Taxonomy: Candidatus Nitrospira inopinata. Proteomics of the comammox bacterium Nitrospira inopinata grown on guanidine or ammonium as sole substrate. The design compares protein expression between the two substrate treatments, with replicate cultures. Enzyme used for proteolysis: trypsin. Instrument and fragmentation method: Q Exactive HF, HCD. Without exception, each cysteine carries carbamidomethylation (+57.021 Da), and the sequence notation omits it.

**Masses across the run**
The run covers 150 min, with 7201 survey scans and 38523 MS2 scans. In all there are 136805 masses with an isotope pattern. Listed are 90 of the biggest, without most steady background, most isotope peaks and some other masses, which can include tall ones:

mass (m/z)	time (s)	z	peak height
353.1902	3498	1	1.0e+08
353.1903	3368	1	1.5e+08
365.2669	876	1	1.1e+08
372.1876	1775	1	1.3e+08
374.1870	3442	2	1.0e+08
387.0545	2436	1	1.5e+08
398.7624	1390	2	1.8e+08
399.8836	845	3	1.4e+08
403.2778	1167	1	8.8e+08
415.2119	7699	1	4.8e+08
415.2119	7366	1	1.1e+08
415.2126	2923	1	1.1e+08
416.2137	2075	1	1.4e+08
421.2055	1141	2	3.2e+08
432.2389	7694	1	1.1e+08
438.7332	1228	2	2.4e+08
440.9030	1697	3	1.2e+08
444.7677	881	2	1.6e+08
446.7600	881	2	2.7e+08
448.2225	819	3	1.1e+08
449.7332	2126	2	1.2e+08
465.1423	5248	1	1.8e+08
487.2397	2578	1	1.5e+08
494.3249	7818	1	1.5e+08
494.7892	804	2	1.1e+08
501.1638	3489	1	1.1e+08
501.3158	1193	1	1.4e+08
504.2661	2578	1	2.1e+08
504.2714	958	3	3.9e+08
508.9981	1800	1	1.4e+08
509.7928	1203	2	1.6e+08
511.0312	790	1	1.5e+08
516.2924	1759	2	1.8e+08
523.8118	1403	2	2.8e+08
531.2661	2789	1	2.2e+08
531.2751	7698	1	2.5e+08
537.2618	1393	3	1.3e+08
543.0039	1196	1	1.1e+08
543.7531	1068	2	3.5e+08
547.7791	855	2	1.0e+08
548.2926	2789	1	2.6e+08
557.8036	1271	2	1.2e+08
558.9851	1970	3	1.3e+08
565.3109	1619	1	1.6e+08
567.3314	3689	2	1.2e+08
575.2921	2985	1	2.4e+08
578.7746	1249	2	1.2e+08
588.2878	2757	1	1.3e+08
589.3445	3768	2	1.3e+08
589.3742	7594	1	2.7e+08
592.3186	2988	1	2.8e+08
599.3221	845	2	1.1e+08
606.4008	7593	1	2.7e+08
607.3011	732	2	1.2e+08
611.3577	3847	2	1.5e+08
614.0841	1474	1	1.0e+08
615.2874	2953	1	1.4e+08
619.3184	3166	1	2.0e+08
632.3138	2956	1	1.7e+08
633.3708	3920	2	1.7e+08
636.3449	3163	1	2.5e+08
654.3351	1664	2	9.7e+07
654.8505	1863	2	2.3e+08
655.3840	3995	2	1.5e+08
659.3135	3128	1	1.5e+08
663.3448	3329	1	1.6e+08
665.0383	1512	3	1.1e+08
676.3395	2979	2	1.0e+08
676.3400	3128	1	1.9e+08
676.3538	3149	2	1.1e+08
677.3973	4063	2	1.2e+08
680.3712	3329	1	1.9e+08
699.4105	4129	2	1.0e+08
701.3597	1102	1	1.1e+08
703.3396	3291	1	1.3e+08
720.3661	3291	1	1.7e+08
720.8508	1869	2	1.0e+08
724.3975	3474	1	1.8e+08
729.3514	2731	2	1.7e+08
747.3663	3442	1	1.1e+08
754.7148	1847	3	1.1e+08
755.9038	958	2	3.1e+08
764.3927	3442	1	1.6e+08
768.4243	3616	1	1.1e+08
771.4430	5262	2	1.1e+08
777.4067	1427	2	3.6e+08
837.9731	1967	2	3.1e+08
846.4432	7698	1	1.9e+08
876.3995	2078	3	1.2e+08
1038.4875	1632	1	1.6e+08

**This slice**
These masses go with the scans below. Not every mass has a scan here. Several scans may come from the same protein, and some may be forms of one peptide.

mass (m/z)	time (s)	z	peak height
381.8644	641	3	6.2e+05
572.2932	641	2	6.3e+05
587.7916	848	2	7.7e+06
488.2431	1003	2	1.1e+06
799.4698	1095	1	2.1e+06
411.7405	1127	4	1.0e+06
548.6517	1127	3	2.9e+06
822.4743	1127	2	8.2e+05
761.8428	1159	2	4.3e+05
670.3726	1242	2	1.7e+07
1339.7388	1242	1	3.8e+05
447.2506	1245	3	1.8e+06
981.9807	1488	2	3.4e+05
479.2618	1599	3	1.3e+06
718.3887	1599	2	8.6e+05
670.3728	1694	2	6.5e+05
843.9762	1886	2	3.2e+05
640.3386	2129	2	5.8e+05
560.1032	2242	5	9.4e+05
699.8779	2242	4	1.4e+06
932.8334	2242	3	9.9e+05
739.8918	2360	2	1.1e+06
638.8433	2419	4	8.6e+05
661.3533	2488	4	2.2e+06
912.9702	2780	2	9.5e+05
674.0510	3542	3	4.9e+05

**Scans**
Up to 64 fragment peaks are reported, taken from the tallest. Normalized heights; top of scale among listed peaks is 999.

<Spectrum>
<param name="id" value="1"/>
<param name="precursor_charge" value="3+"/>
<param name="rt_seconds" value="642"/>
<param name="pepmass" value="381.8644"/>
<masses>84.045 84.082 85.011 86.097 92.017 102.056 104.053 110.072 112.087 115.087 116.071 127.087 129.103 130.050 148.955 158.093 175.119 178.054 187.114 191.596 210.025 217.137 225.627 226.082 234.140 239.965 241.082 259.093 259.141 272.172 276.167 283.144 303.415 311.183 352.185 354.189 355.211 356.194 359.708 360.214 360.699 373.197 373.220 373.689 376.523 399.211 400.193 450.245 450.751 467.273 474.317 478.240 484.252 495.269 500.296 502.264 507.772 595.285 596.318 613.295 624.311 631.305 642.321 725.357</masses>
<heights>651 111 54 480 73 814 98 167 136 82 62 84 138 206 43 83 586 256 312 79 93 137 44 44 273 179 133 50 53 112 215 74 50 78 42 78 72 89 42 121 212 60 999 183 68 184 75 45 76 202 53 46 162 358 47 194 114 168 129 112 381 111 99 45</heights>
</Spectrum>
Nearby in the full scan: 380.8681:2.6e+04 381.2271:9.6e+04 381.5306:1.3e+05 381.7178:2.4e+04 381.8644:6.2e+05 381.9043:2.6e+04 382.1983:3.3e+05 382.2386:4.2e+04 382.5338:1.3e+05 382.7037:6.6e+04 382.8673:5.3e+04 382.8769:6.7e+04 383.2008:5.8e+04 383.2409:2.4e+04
Best match: ENRIEEPTR
Match probability: 99%
Source protein: Putative general secretion pathway protein D (NITINOP_0218, A0A0S4KPV9, Candidatus Nitrospira)
Matched peaks: imm. E-H2O (84.045), imm. L/I (86.097), a1 (102.056), imm. R-NH3 (112.087), y1-NH3 (158.093), y1 (175.119), y3++ (187.114), b3-H2O++ (191.596), b2-H2O (226.082), EE-H2O internal (241.082), EE internal (259.093), y2-NH3 (259.141), y2 (276.167), y3-H2O (355.211), y3-NH3 (356.194), y3 (373.220), b3 (400.193), y7++ (450.751), y4-H2O (484.252), b4-H2O (495.269), y4 (502.264), y8++ (507.772), y5-H2O (613.295), b5-H2O (624.311), y5 (631.305), b5 (642.321)

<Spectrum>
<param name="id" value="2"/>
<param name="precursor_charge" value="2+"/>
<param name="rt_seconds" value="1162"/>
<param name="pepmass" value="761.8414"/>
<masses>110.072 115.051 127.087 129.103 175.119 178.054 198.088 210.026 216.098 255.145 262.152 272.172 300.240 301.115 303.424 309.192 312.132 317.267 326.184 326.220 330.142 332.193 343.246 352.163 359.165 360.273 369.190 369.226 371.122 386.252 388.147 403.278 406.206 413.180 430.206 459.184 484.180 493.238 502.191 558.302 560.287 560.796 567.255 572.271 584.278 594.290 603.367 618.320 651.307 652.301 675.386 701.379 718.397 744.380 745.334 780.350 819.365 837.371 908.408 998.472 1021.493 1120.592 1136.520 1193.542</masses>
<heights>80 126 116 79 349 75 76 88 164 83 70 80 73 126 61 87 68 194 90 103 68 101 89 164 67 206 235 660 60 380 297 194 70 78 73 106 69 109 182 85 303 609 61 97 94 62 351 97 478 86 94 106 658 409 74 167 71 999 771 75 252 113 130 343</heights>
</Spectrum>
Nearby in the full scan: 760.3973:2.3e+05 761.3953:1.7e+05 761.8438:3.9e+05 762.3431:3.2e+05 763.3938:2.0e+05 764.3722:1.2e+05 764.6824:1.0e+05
Best match: [+43.0058]-ASQGDLAGEGTSGSSR
Match probability: 80%
Not ruled out: other - 20%
Source protein: Putative Peptidoglycan-associated lipoprotein (NITINOP_2314, A0A0S4KXL5, Candidatus Nitrospira), if the peptide is right
Matched peaks: b1 (115.051), y1 (175.119), y2 (262.152), QGD internal (301.115), b3-H2O (312.132), b3 (330.142), SQGD internal (388.147), y4 (406.206), b5-H2O (484.180), y5 (493.238), b5 (502.191), y6 (594.290), y7 (651.307), y14-H2O++ (652.301), y8 (780.350), y9-H2O (819.365), y9 (837.371), y10 (908.408), y11 (1021.493), y12 (1136.520), y13 (1193.542)

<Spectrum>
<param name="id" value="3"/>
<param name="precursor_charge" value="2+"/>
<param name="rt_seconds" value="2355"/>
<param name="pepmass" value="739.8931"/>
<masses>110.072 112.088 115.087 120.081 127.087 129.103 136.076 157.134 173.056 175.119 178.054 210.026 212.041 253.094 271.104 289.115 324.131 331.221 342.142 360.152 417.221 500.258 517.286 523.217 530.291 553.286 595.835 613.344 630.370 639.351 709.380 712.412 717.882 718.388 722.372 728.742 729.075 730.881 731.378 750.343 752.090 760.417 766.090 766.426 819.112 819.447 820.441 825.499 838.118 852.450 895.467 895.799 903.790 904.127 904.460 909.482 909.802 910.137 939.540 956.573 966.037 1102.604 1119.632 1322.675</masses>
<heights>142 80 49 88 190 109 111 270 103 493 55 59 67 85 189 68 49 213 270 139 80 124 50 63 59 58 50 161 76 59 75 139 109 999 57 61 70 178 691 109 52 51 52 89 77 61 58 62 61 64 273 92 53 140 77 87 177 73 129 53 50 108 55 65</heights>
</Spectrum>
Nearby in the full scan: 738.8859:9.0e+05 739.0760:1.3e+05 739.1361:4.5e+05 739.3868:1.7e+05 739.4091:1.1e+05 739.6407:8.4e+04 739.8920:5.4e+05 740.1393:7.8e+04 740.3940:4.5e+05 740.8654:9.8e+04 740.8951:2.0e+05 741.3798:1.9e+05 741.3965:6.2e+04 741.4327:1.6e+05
Best match: [+43.0058]-GTSAYNLVLGERR
Match probability: 90%
Source protein: Putative Peptidoglycan-associated lipoprotein (NITINOP_2314, A0A0S4KXL5, Candidatus Nitrospira)
Matched peaks: imm. R-NH3 (112.088), imm. Y (136.076), y1 (175.119), b3-H2O (271.104), b3 (289.115), y2 (331.221), b4-H2O (342.142), b4 (360.152), y4-NH3 (500.258), y4 (517.286), b5 (523.217), y10++ (595.835), y5-NH3 (613.344), y5 (630.370), y11++ (639.351), y6-NH3 (712.412), precursor-H2O++ (730.881), precursor-NH3++ (731.378), b7 (750.343), y7-NH3 (825.499), y8-NH3 (939.540), y8 (956.573), y9-NH3 (1102.604), y9 (1119.632)

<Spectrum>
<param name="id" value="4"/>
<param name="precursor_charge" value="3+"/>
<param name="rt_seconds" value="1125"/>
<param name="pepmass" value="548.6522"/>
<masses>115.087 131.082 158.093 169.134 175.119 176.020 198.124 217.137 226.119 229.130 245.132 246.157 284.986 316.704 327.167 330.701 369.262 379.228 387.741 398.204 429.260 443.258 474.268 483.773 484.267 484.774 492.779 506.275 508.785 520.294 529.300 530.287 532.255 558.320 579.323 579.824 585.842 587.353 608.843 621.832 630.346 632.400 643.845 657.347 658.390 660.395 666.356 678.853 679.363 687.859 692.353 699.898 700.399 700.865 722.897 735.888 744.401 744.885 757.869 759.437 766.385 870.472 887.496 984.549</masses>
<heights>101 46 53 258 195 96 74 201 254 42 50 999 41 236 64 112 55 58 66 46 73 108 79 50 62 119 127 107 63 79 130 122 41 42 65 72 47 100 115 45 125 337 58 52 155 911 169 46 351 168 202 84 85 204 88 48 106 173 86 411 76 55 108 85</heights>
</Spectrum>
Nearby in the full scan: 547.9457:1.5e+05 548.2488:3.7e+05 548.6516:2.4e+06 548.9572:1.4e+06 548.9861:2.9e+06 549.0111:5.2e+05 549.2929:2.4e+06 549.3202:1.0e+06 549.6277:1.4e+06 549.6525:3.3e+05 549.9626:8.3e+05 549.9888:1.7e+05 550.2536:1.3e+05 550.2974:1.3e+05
Best match: IVRGPHPQTAILDAR
Match probability: 99%
Source protein: Sulfurtransferase (NITINOP_3274, A0A0S4L015, Candidatus Nitrospira)
Matched peaks: y1-NH3 (158.093), y1 (175.119), PQ-CO internal (198.124), PQ internal (226.119), y2-NH3 (229.130), y2 (246.157), PQT internal (327.167), b6++ (330.701), b3 (369.262), b7++ (379.228), PQTA internal (398.204), b8++ (443.258), y4 (474.268), y9-H2O++ (483.773), y9-NH3++ (484.267), b9-H2O++ (484.774), y9++ (492.779), b10-H2O++ (520.294), b10++ (529.300), b11++ (585.842), y5 (587.353), a6 (632.400), y6 (658.390), b6 (660.395), b13++ (699.898), b13++ isotope (700.399), y7 (759.437), y8-NH3 (870.472), y8 (887.496), y9 (984.549)

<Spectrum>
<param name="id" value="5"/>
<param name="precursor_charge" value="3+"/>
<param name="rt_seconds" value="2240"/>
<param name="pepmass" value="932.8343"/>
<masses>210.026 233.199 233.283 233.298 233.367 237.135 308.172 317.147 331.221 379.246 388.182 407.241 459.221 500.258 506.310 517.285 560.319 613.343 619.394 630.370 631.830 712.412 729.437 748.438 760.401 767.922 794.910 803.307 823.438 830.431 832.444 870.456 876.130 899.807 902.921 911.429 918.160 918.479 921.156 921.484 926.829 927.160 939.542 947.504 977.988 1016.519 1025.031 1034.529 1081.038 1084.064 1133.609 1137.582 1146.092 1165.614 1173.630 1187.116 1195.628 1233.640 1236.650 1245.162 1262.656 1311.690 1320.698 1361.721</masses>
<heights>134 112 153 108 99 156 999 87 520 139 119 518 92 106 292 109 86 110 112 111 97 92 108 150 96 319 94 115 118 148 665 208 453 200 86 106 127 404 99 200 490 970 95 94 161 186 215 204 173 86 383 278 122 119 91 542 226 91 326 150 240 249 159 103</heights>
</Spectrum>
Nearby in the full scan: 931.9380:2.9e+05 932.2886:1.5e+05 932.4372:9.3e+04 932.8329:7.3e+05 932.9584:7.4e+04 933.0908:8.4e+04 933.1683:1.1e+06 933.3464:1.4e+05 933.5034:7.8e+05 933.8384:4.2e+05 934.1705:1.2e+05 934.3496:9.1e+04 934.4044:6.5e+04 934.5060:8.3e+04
Against scan 3, the neutral mass is about 1317.71 Da heavier. Recurring here: that scan's y2, y4 and y5.
Best match: VAHVVLEGRGDEVGTSAYNLVLGERR
Match probability: 99%
Source protein: Putative Peptidoglycan-associated lipoprotein (NITINOP_2314, A0A0S4KXL5, Candidatus Nitrospira)
Matched peaks: HV internal (237.135), b3 (308.172), GTSA internal (317.147), y2 (331.221), a4 (379.246), b4 (407.241), y4-NH3 (500.258), b5 (506.310), y4 (517.285), y9++ (560.319), y5-NH3 (613.343), b6 (619.394), y5 (630.370), b12++ (631.830), y6-NH3 (712.412), y6 (729.437), b7 (748.438), b15++ (760.401), y14++ (767.922), b16-H2O++ (794.910), y15-H2O++ (823.438), b17-H2O++ (830.431), y15++ (832.444), y24+++ (876.130), y25+++ (899.807), precursor-H2O+++ (926.829), precursor-NH3+++ (927.160), y8-NH3 (939.542), b19++ (977.988), y19-NH3++ (1016.519), y19++ (1025.031), b20++ (1034.529), y20-NH3++ (1081.038), b21++ (1084.064), b11 (1133.609), y21-NH3++ (1137.582), y21++ (1146.092), y10-NH3 (1173.630), y22-NH3++ (1187.116), y22++ (1195.628), b24++ (1233.640), y23-NH3++ (1236.650), y23++ (1245.162), b12 (1262.656), b25++ (1311.690), b13 (1361.721)

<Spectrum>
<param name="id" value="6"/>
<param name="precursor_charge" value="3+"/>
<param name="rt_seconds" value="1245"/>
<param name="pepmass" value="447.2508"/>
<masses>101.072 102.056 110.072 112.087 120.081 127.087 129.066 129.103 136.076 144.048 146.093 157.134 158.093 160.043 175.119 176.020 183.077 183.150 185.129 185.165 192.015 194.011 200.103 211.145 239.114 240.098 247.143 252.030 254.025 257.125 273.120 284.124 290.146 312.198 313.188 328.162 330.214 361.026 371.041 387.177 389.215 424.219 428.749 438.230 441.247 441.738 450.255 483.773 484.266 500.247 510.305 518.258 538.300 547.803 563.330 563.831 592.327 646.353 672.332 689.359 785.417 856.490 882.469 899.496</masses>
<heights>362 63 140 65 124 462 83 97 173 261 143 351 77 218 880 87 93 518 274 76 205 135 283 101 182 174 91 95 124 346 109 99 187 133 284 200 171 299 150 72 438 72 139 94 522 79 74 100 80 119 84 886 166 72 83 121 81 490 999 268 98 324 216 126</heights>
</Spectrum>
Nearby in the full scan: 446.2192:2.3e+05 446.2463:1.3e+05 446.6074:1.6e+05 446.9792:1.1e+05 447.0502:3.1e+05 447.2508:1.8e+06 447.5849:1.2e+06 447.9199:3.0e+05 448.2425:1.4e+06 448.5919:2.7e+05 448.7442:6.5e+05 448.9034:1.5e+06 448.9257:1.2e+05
Best match: IAQQPIK[+43.0058]EVDR
Match probability: 90%
Source protein: Putative Peptidoglycan-associated lipoprotein (NITINOP_2314, A0A0S4KXL5, Candidatus Nitrospira)
Matched peaks: imm. Q (101.072), imm. E (102.056), imm. R-NH3 (112.087), a2 (157.134), y1-NH3 (158.093), y1 (175.119), PI-CO internal (183.150), b2 (185.129), AQ internal (200.103), PI internal (211.145), QQ internal (257.125), y2-NH3 (273.120), y2 (290.146), b3 (313.188), AQQ internal (328.162), y3 (389.215), b4-NH3 (424.219), b4 (441.247), y7-NH3++ (441.738), y7++ (450.255), y4-H2O (500.247), a5 (510.305), y4 (518.258), b5 (538.300), y5-NH3 (672.332), y5 (689.359), y6-NH3 (785.417), y7-NH3 (882.469), y7 (899.496)

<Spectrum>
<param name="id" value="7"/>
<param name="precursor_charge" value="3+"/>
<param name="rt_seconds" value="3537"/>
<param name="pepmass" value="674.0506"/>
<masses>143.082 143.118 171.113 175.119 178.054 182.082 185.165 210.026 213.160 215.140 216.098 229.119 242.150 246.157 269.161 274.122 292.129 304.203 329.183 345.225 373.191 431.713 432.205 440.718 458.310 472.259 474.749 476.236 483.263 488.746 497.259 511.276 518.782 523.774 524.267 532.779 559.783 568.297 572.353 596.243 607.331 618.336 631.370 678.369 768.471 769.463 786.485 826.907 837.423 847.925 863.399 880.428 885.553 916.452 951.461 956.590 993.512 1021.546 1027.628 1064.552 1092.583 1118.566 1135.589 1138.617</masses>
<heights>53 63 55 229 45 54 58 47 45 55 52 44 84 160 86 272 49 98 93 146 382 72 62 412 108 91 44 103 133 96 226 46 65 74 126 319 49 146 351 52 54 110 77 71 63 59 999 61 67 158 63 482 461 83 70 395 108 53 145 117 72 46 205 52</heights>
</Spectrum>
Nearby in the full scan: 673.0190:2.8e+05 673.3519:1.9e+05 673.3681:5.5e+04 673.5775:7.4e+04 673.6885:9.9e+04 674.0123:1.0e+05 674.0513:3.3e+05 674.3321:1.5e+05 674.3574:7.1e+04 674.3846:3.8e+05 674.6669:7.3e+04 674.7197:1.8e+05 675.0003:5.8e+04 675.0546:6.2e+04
Best match: LK[+43.0058]HANASDLAAVLTNLVAR
Match probability: 80%
Not ruled out: [+43.0058]-LKHANASDLAAVLTNLVAR - 10%
These differ only in where the modification sits.
Source protein: Putative general secretion pathway protein D (NITINOP_0218, A0A0S4KPV9, Candidatus Nitrospira)
Matched peaks (first sequence): AA internal (143.082), AV-CO internal (143.118), AV internal (171.113), y1 (175.119), VL-CO internal (185.165), VL internal (213.160), LT internal (215.140), TN internal (216.098), DL internal (229.119), AAV internal (242.150), y2 (246.157), LTN internal (329.183), y3 (345.225), b8-H2O++ (431.713), b8-NH3++ (432.205), b8++ (440.718), y4 (458.310), b9-NH3++ (488.746), b9++ (497.259), b10-H2O++ (523.774), b10-NH3++ (524.267), b10++ (532.779), b11-NH3++ (559.783), b11++ (568.297), y5 (572.353), b5 (607.331), b6 (678.369), y7-H2O (768.471), y7-NH3 (769.463), y7 (786.485), b8-NH3 (863.399), b8 (880.428), y8 (885.553), y9 (956.590), b9 (993.512), y10 (1027.628), b10 (1064.552), b11-NH3 (1118.566), b11 (1135.589)

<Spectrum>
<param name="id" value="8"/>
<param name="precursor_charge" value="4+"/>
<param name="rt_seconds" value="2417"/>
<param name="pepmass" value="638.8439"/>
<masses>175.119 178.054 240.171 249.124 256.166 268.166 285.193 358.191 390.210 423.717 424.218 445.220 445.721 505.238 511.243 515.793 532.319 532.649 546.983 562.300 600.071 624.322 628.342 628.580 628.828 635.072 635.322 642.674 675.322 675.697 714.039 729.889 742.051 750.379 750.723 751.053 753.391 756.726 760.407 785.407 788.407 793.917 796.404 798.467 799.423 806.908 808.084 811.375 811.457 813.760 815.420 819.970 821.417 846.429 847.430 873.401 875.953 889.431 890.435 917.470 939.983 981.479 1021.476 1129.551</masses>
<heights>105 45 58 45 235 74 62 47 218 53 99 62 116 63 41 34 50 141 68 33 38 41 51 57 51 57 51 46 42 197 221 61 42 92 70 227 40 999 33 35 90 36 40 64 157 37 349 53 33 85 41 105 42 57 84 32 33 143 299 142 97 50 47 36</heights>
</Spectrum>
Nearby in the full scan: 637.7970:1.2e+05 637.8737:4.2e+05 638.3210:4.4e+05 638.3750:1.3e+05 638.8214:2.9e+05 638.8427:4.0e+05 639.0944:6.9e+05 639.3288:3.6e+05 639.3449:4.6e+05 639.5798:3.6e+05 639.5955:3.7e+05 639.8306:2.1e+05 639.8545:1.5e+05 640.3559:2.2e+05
Best match: [+43.0058]-LKQDVLERLERPDTTPLDSQR
Match probability: 50%
Not ruled out: LK[+43.0058]QDVLERLERPDTTPLDSQR - 40%; other - 10%
These differ only in where the modification sits.
Source protein: Putative general secretion pathway protein D (NITINOP_0218, A0A0S4KPV9, Candidatus Nitrospira)
Matched peaks (first sequence): y1 (175.119), b2-NH3 (268.166), b2 (285.193), y6++ (358.191), y3 (390.210), y4 (505.238), y16+++ (642.674), y17+++ (675.697), y18+++ (714.039), y19+++ (756.726), y20+++ (799.423), y8 (917.470), y10 (1129.551)

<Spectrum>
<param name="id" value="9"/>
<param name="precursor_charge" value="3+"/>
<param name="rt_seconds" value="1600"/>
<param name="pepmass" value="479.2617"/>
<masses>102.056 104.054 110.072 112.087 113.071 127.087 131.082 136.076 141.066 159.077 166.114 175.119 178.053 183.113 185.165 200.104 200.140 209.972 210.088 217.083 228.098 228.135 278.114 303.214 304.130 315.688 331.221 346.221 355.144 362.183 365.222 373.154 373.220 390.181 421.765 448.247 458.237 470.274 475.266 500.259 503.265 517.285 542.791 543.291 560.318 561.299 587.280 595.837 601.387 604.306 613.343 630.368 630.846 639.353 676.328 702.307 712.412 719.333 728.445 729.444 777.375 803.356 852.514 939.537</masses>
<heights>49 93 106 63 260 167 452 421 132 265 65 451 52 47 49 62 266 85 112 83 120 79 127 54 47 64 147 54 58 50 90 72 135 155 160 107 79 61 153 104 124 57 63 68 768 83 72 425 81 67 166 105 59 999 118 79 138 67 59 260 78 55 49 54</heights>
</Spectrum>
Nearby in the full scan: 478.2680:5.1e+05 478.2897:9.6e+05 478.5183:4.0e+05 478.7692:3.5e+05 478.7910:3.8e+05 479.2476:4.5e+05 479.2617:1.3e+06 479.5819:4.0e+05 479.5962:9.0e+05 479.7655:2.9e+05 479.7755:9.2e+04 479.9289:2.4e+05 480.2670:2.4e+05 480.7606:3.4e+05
Against scan 3, the neutral mass is about 43.01 Da lighter. The peaks in common include that scan's y1, y2, y4, y5, y10++ and y11++.
Best match: GTSAYNLVLGERR
Match probability: 99%
Source protein: Putative Peptidoglycan-associated lipoprotein (NITINOP_2314, A0A0S4KXL5, Candidatus Nitrospira)
Matched peaks: imm. E (102.056), imm. R-NH3 (112.087), a2 (131.082), imm. Y (136.076), b2-H2O (141.066), b2 (159.077), y2++ (166.114), y1 (175.119), NL-CO internal (200.140), b3-H2O (228.098), NL internal (228.135), YN internal (278.114), y5++ (315.688), y2 (331.221), y6++ (365.222), y7++ (421.765), y8-NH3++ (470.274), y4-NH3 (500.259), y4 (517.285), y9++ (560.318), y10++ (595.837), y5-NH3 (613.343), y5 (630.368), y11-NH3++ (630.846), y11++ (639.353), y6-NH3 (712.412), y6 (729.444), y8-NH3 (939.537)

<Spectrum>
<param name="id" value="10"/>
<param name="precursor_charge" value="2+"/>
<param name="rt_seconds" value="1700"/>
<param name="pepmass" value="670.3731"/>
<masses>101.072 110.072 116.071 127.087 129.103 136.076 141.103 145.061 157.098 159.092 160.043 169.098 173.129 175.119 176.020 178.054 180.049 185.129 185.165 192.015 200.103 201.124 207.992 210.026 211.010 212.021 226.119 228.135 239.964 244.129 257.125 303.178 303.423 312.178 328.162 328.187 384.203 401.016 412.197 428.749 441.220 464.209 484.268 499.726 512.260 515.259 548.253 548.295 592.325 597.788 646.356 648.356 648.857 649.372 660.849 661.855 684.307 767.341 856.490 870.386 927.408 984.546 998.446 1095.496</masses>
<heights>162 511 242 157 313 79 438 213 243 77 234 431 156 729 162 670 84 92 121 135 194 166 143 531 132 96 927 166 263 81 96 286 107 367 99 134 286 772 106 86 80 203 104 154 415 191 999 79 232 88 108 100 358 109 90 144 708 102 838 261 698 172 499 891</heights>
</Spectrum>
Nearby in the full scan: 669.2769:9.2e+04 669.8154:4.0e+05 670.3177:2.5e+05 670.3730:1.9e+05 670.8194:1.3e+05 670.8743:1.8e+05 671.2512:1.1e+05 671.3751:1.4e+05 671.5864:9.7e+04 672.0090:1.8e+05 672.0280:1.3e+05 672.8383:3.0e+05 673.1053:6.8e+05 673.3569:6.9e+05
Best match: [+43.0058]-IAQQPIKEVDR
Match probability: 65%
Not ruled out: other - 35%
Source protein: Putative Peptidoglycan-associated lipoprotein (NITINOP_2314, A0A0S4KXL5, Candidatus Nitrospira), if the peptide is right
Matched peaks: imm. Q (101.072), a1 (129.103), b1 (157.098), y1 (175.119), b2 (228.135), y7++ (428.749), y8-NH3++ (484.268), y9-NH3++ (548.295), y10++ (592.325), y5 (646.356), precursor-NH3++ (661.855), y7 (856.490), y8 (984.546)

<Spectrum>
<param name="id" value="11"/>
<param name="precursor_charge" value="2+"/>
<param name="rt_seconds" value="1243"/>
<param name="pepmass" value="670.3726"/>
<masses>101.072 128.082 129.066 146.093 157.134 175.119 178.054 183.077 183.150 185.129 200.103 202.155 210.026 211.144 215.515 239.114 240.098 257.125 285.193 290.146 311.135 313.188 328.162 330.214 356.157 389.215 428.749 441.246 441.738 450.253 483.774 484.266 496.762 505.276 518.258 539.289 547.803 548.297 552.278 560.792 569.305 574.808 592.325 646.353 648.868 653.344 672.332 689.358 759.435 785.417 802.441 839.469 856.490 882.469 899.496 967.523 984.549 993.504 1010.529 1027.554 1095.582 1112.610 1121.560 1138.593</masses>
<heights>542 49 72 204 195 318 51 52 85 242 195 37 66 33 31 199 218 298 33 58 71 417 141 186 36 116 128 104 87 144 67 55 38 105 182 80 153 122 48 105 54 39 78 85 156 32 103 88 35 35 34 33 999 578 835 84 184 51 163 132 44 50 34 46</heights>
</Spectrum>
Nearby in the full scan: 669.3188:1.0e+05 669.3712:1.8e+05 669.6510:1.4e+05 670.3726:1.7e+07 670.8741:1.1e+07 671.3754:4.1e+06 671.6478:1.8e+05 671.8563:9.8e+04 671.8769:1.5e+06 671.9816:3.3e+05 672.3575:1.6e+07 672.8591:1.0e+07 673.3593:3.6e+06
Same neutral mass as scan 6, in a different charge state and at about the same time. The peaks in common include scan 6's b4, y1, y2, y3, y4, y5, y7 and y7++.
Best match: IAQQPIK[+43.0058]EVDR
Match probability: 90%
Source protein: Putative Peptidoglycan-associated lipoprotein (NITINOP_2314, A0A0S4KXL5, Candidatus Nitrospira)
Matched peaks: imm. Q (101.072), a2 (157.134), y1 (175.119), PI-CO internal (183.150), b2 (185.129), AQ internal (200.103), PI internal (211.144), QQ internal (257.125), a3 (285.193), y2 (290.146), b3 (313.188), AQQ internal (328.162), y3 (389.215), b4 (441.246), y7-NH3++ (441.738), y7++ (450.253), y8-H2O++ (505.276), y4 (518.258), y9-H2O++ (569.305), b10-NH3++ (574.808), y5-NH3 (672.332), y5 (689.358), y6-NH3 (785.417), y6 (802.441), y7-NH3 (882.469), y7 (899.496), y8-NH3 (1010.529), y8 (1027.554), y9-NH3 (1138.593)

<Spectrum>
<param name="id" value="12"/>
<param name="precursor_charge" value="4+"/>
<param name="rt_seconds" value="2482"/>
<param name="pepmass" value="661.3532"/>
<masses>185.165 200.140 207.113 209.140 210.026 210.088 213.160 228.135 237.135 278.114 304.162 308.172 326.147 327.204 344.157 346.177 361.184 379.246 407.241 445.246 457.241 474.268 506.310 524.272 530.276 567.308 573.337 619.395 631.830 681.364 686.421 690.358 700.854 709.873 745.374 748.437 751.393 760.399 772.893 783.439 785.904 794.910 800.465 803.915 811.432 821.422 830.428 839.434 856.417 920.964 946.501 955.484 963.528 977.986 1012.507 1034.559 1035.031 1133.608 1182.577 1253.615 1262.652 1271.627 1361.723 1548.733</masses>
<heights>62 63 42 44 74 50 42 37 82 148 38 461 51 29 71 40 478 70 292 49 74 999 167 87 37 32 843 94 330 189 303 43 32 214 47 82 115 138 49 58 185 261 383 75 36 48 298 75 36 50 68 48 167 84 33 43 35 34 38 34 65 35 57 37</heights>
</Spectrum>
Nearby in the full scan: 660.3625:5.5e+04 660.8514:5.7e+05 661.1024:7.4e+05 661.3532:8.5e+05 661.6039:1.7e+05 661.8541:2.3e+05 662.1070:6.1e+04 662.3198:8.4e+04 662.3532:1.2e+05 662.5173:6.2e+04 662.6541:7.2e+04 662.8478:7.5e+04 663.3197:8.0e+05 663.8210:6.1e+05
Best match: VAHVVLEGRGDEVGTSAYNLVLGER selected as M+2
Match probability: 99%
Source protein: Putative Peptidoglycan-associated lipoprotein (NITINOP_2314, A0A0S4KXL5, Candidatus Nitrospira)
Matched peaks: VL-CO internal (185.165), NL-CO internal (200.140), HV-CO internal (209.140), VL internal (213.160), NL internal (228.135), HV internal (237.135), YN internal (278.114), y2 (304.162), b3 (308.172), NLV internal (327.204), y3-NH3 (344.157), y3 (361.184), a4 (379.246), b4 (407.241), y4-NH3 (457.241), y4 (474.268), b5 (506.310), b11++ (567.308), y5 (573.337), b6 (619.395), b12++ (631.830), b13++ (681.364), y6 (686.421), b14++ (709.873), b7 (748.437), b15-H2O++ (751.393), b15++ (760.399), y7-NH3 (783.439), b16-H2O++ (794.910), y7 (800.465), b16++ (803.915), b17-H2O++ (830.428), b17++ (839.434), b18++ (920.964), y8-NH3 (946.501), y8 (963.528), b19++ (977.986), y9 (1034.559), b11 (1133.608), b12 (1262.652), b13 (1361.723)

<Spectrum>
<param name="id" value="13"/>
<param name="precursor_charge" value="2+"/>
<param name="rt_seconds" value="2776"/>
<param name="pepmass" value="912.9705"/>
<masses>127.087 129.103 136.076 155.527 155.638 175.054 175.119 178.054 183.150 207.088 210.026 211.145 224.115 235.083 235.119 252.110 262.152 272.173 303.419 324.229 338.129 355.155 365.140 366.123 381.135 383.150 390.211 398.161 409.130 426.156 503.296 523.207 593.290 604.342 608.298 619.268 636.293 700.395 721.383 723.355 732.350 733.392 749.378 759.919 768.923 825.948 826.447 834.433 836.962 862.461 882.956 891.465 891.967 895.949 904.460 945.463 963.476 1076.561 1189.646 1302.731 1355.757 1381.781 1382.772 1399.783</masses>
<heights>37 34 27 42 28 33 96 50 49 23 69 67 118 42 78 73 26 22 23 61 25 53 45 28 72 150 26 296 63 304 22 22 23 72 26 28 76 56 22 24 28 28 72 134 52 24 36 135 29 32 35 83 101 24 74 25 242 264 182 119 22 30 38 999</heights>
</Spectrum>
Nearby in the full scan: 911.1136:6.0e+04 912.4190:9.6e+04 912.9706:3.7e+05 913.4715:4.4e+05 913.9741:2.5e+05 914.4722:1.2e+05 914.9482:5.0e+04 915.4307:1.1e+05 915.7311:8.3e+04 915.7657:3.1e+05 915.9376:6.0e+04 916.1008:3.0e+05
Best match: [+43.0058]-MNHPLLIETETLQSR
Match probability: 90%
Source protein: Sulfurtransferase (NITINOP_3274, A0A0S4L015, Candidatus Nitrospira)
Matched peaks: b1 (175.054), y1 (175.119), PL-CO internal (183.150), PL internal (211.145), NH-CO internal (224.115), HP internal (235.119), NH internal (252.110), y2 (262.152), PLL internal (324.229), y3 (390.211), a3 (398.161), b3-NH3 (409.130), b3 (426.156), y4 (503.296), b4 (523.207), y5 (604.342), a5 (608.298), b5-NH3 (619.268), b5 (636.293), y12++ (700.395), a6 (721.383), b6-NH3 (732.350), y6 (733.392), b6 (749.378), y13-H2O++ (759.919), y13++ (768.923), y14++ (825.948), y14++ isotope (826.447), y7 (834.433), b7 (862.461), precursor-NH3++ (904.460), y8-H2O (945.463), y8 (963.476), y9 (1076.561), y10 (1189.646), y11 (1302.731), y12-H2O (1381.781), y12 (1399.783)

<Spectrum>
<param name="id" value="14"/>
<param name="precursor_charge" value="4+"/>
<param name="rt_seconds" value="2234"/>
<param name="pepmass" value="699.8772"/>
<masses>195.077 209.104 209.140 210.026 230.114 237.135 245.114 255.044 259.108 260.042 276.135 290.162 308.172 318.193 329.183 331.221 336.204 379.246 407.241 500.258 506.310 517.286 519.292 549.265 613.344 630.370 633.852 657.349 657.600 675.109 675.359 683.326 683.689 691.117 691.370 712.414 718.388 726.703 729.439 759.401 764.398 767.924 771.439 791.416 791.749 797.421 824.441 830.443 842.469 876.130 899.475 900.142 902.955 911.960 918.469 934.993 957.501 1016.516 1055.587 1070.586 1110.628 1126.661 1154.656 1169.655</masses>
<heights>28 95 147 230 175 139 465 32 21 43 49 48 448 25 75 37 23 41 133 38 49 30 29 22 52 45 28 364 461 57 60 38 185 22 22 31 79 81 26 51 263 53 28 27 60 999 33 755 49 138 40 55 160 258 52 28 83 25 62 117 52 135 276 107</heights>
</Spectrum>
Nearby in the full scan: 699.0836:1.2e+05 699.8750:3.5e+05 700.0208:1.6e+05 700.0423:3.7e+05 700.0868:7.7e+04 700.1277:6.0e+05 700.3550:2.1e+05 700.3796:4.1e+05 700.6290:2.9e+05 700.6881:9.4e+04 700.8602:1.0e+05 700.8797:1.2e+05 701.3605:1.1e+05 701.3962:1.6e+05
The same neutral mass as scan 5, in a different charge state and at about the same time. Recurring here: that scan's b4, b5, y2, y4, y5, y6, y14++ and y24+++.
Best match: VAHVVLEGRGDEVGTSAYNLVLGERR
Match probability: 99%
Source protein: Putative Peptidoglycan-associated lipoprotein (NITINOP_2314, A0A0S4KXL5, Candidatus Nitrospira)
Matched peaks: AH internal (209.104), HV-CO internal (209.140), HV internal (237.135), b3-H2O (290.162), b3 (308.172), y2 (331.221), HVV internal (336.204), a4 (379.246), b4 (407.241), y4-NH3 (500.258), b5 (506.310), y4 (517.286), y5-NH3 (613.344), y5 (630.370), y24++++ (657.349), y24++++ isotope (657.600), y25++++ (675.109), y25++++ isotope (675.359), y19+++ (683.689), y6-NH3 (712.414), y13++ (718.388), y20+++ (726.703), y6 (729.439), y21+++ (764.398), y14++ (767.924), y22+++ (797.421), y23+++ (830.443), y24+++ (876.130), b18-H2O++ (911.960), y17++ (918.469), y19-NH3++ (1016.516)

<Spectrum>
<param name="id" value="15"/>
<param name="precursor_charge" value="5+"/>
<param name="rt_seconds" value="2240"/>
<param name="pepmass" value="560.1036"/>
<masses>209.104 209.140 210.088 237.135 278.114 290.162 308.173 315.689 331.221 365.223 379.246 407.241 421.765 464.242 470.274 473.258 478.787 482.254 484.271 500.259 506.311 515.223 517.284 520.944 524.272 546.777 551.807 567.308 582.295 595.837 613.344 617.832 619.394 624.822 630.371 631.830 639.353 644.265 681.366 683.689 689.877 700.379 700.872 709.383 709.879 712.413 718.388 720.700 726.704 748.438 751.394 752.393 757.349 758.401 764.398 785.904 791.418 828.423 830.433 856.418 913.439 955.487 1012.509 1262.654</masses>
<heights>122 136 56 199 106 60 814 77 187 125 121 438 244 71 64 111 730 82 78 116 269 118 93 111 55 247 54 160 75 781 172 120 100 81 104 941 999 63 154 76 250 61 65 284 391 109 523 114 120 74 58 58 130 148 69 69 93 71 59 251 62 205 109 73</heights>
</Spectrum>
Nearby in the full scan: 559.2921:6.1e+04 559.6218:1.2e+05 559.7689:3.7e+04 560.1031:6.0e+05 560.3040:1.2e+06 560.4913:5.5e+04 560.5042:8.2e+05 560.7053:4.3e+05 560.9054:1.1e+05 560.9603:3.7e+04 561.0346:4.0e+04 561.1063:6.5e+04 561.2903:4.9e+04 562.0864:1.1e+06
The same neutral mass as scan 5, at another charge and at about the same time. Shared peaks include that scan's b5, b6, b7, b12, b12++, y2, y4 and y5.
Best match: VAHVVLEGRGDEVGTSAYNLVLGERR
Match probability: 99%
Source protein: Putative Peptidoglycan-associated lipoprotein (NITINOP_2314, A0A0S4KXL5, Candidatus Nitrospira)
Matched peaks: AH internal (209.104), HV-CO internal (209.140), HV internal (237.135), YN internal (278.114), b3-H2O (290.162), b3 (308.173), y5++ (315.689), y2 (331.221), y6++ (365.223), a4 (379.246), b4 (407.241), y7++ (421.765), y8-NH3++ (470.274), y8++ (478.787), y4-NH3 (500.259), b5 (506.311), y4 (517.284), y9-NH3++ (551.807), b11++ (567.308), y10++ (595.837), y5-NH3 (613.344), b6 (619.394), y5 (630.371), b12++ (631.830), y11++ (639.353), b13++ (681.366), y19+++ (683.689), y12++ (689.877), b14-H2O++ (700.872), y13-H2O++ (709.383), b14++ (709.879), y6-NH3 (712.413), y13++ (718.388), y20+++ (726.704), b7 (748.438), b15-H2O++ (751.394), y21+++ (764.398), b12 (1262.654)

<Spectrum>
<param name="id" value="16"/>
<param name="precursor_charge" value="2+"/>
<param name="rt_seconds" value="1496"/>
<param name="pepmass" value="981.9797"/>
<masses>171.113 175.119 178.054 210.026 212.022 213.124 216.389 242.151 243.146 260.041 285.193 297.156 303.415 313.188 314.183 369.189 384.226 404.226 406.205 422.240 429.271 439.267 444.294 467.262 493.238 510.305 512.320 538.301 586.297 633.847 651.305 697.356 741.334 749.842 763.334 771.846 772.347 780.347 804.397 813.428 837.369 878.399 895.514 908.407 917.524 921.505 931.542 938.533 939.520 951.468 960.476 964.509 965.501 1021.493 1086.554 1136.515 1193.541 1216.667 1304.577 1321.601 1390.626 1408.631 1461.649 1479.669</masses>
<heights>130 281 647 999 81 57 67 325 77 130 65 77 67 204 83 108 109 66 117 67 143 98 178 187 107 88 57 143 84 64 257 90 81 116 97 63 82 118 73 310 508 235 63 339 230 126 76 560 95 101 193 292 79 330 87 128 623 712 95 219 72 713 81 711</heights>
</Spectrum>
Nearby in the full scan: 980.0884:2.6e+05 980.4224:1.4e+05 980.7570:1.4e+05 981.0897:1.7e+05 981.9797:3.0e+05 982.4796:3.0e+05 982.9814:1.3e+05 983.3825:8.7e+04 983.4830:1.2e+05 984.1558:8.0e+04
Best match: GLAAK[+43.0058]ASQGDLAGEGTSGSSR
Match probability: 90%
Source protein: Putative Peptidoglycan-associated lipoprotein (NITINOP_2314, A0A0S4KXL5, Candidatus Nitrospira)
Matched peaks: b2 (171.113), y1 (175.119), b3 (242.151), AK[+43.0058] internal (243.146), a4 (285.193), b4 (313.188), AAK[+43.0058] internal (314.183), y4 (406.205), b5-NH3 (467.262), y5 (493.238), b6-NH3 (538.301), y7 (651.305), y8 (780.347), y9 (837.369), y10 (908.407), y11 (1021.493), y12 (1136.515), y13 (1193.541), y14-NH3 (1304.577), y14 (1321.601), y15-H2O (1390.626), y15 (1408.631), y16-H2O (1461.649), y16 (1479.669)

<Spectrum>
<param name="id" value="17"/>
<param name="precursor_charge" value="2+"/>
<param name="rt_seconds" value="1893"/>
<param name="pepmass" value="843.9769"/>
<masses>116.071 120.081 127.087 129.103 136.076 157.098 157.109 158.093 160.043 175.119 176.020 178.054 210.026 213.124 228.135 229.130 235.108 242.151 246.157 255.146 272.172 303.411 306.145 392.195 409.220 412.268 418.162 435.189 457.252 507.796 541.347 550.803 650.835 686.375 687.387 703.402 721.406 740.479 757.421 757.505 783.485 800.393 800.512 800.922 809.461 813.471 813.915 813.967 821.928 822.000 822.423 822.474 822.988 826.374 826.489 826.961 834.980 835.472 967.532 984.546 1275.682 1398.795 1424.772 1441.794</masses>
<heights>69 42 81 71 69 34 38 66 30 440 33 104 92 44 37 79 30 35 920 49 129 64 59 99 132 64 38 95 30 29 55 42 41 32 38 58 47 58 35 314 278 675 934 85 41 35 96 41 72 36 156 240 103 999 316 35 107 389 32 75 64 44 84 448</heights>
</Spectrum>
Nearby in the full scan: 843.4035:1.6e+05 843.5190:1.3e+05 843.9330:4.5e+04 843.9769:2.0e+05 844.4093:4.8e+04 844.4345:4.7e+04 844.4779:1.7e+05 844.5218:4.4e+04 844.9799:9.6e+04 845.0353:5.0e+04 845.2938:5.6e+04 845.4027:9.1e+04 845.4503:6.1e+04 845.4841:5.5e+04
Best match: [+43.0058]-IVRGPHPQTAILDAR
Match probability: 35%
Not ruled out: other - 65%
Source protein: Sulfurtransferase (NITINOP_3274, A0A0S4L015, Candidatus Nitrospira), if the peptide is right
Matched peaks: a1 (129.103), b1 (157.098), y1-H2O (157.109), y1-NH3 (158.093), y1 (175.119), y2-NH3 (229.130), y2 (246.157), b3 (412.268), b10++ (550.803), b6-NH3 (686.375), b6 (703.402), b13++ (721.406), y14-NH3++ (757.421), y9-NH3 (967.532), y9 (984.546), y12 (1275.682), b13-NH3 (1424.772), b13 (1441.794)

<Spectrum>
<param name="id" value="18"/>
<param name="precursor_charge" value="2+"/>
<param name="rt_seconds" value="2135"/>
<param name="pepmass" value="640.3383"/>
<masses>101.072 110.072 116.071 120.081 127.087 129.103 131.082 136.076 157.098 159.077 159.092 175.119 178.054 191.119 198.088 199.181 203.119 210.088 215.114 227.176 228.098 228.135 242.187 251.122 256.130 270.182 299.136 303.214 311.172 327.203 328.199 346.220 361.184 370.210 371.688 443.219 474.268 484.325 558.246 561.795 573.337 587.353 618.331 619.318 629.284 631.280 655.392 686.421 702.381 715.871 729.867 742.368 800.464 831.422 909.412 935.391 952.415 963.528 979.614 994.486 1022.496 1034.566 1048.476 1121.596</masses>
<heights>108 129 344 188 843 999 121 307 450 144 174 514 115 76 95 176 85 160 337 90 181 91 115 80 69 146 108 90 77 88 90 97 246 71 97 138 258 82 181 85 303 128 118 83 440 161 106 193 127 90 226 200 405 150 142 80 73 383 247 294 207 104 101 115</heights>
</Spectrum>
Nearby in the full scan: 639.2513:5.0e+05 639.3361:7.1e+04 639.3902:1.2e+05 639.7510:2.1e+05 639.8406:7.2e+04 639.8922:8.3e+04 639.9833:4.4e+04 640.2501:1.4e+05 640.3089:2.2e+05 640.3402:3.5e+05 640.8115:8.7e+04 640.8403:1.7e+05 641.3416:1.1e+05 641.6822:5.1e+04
Compared with scan 9, this peptide measures about 156.10 Da lighter. Recurring here: that scan's b2 and y1. Moved by the same mass: that scan's y4 to 361.184 (y3 here), y5 to 474.268 (y4 here), y6 to 573.337 (y5 here).
Best match: GTSAYNLVLGER
Match probability: 99%
Source protein: Putative Peptidoglycan-associated lipoprotein (NITINOP_2314, A0A0S4KXL5, Candidatus Nitrospira)
Matched peaks: a2 (131.082), imm. Y (136.076), b2 (159.077), y1 (175.119), b3-H2O (228.098), VLG internal (270.182), b4-H2O (299.136), NLV internal (327.203), y3 (361.184), y4 (474.268), y5 (573.337), y6 (686.421), y7 (800.464), y8 (963.528), y9 (1034.566), y10 (1121.596)

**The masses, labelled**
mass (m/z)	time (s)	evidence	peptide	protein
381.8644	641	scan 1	ENRIEEPTR	Putative general secretion pathway protein D (A0A0S4KPV9)
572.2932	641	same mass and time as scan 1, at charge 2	ENRIEEPTR	Putative general secretion pathway protein D (A0A0S4KPV9)
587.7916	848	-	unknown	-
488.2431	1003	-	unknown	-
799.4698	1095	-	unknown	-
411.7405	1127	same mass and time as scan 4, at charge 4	IVRGPHPQTAILDAR	Sulfurtransferase (A0A0S4L015)
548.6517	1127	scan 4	IVRGPHPQTAILDAR	Sulfurtransferase (A0A0S4L015)
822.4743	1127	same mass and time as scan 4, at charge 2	IVRGPHPQTAILDAR	Sulfurtransferase (A0A0S4L015)
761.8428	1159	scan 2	[+43.0058]-ASQGDLAGEGTSGSSR (uncertain)	Putative Peptidoglycan-associated lipoprotein (A0A0S4KXL5), if the peptide is right
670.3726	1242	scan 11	IAQQPIK[+43.0058]EVDR	Putative Peptidoglycan-associated lipoprotein (A0A0S4KXL5)
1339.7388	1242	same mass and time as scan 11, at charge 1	IAQQPIK[+43.0058]EVDR	Putative Peptidoglycan-associated lipoprotein (A0A0S4KXL5)
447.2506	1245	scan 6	IAQQPIK[+43.0058]EVDR	Putative Peptidoglycan-associated lipoprotein (A0A0S4KXL5)
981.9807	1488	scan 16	GLAAK[+43.0058]ASQGDLAGEGTSGSSR	Putative Peptidoglycan-associated lipoprotein (A0A0S4KXL5)
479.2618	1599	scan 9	GTSAYNLVLGERR	Putative Peptidoglycan-associated lipoprotein (A0A0S4KXL5)
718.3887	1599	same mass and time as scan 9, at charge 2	GTSAYNLVLGERR	Putative Peptidoglycan-associated lipoprotein (A0A0S4KXL5)
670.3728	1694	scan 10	[+43.0058]-IAQQPIKEVDR (uncertain)	Putative Peptidoglycan-associated lipoprotein (A0A0S4KXL5), if the peptide is right
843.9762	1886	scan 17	[+43.0058]-IVRGPHPQTAILDAR (only a guess)	Sulfurtransferase (A0A0S4L015), if the peptide is right
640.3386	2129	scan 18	GTSAYNLVLGER	Putative Peptidoglycan-associated lipoprotein (A0A0S4KXL5)
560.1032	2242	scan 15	VAHVVLEGRGDEVGTSAYNLVLGERR	Putative Peptidoglycan-associated lipoprotein (A0A0S4KXL5)
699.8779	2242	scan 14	VAHVVLEGRGDEVGTSAYNLVLGERR	Putative Peptidoglycan-associated lipoprotein (A0A0S4KXL5)
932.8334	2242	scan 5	VAHVVLEGRGDEVGTSAYNLVLGERR	Putative Peptidoglycan-associated lipoprotein (A0A0S4KXL5)
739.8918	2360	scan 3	[+43.0058]-GTSAYNLVLGERR	Putative Peptidoglycan-associated lipoprotein (A0A0S4KXL5)
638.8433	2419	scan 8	[+43.0058]-LKQDVLERLERPDTTPLDSQR (site uncertain)	Putative general secretion pathway protein D (A0A0S4KPV9)
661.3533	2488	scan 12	VAHVVLEGRGDEVGTSAYNLVLGER selected as M+2	Putative Peptidoglycan-associated lipoprotein (A0A0S4KXL5)
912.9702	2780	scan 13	[+43.0058]-MNHPLLIETETLQSR	Sulfurtransferase (A0A0S4L015)
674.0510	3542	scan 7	LK[+43.0058]HANASDLAAVLTNLVAR (site uncertain)	Putative general secretion pathway protein D (A0A0S4KPV9)

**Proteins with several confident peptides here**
- Scans 1, 7 and 8: 3 peptides of Putative general secretion pathway protein D (NITINOP_0218, A0A0S4KPV9, Candidatus Nitrospira). These scans cover residues 127-145 and 476-505 of its 505 residues.
- Scans 3, 5, 6, 9, 11, 12, 14, 15, 16 and 18: 6 peptides of Putative Peptidoglycan-associated lipoprotein (NITINOP_2314, A0A0S4KXL5, Candidatus Nitrospira). These scans cover residues 42-73 and 108-133 of its 182 residues. Scans 2 and 10 may belong here too.
- Scans 4 and 13: 2 peptides of Sulfurtransferase (NITINOP_3274, A0A0S4L015, Candidatus Nitrospira). These scans cover residues 1-15 and 157-171 of its 292 residues. Scan 17 may belong here too.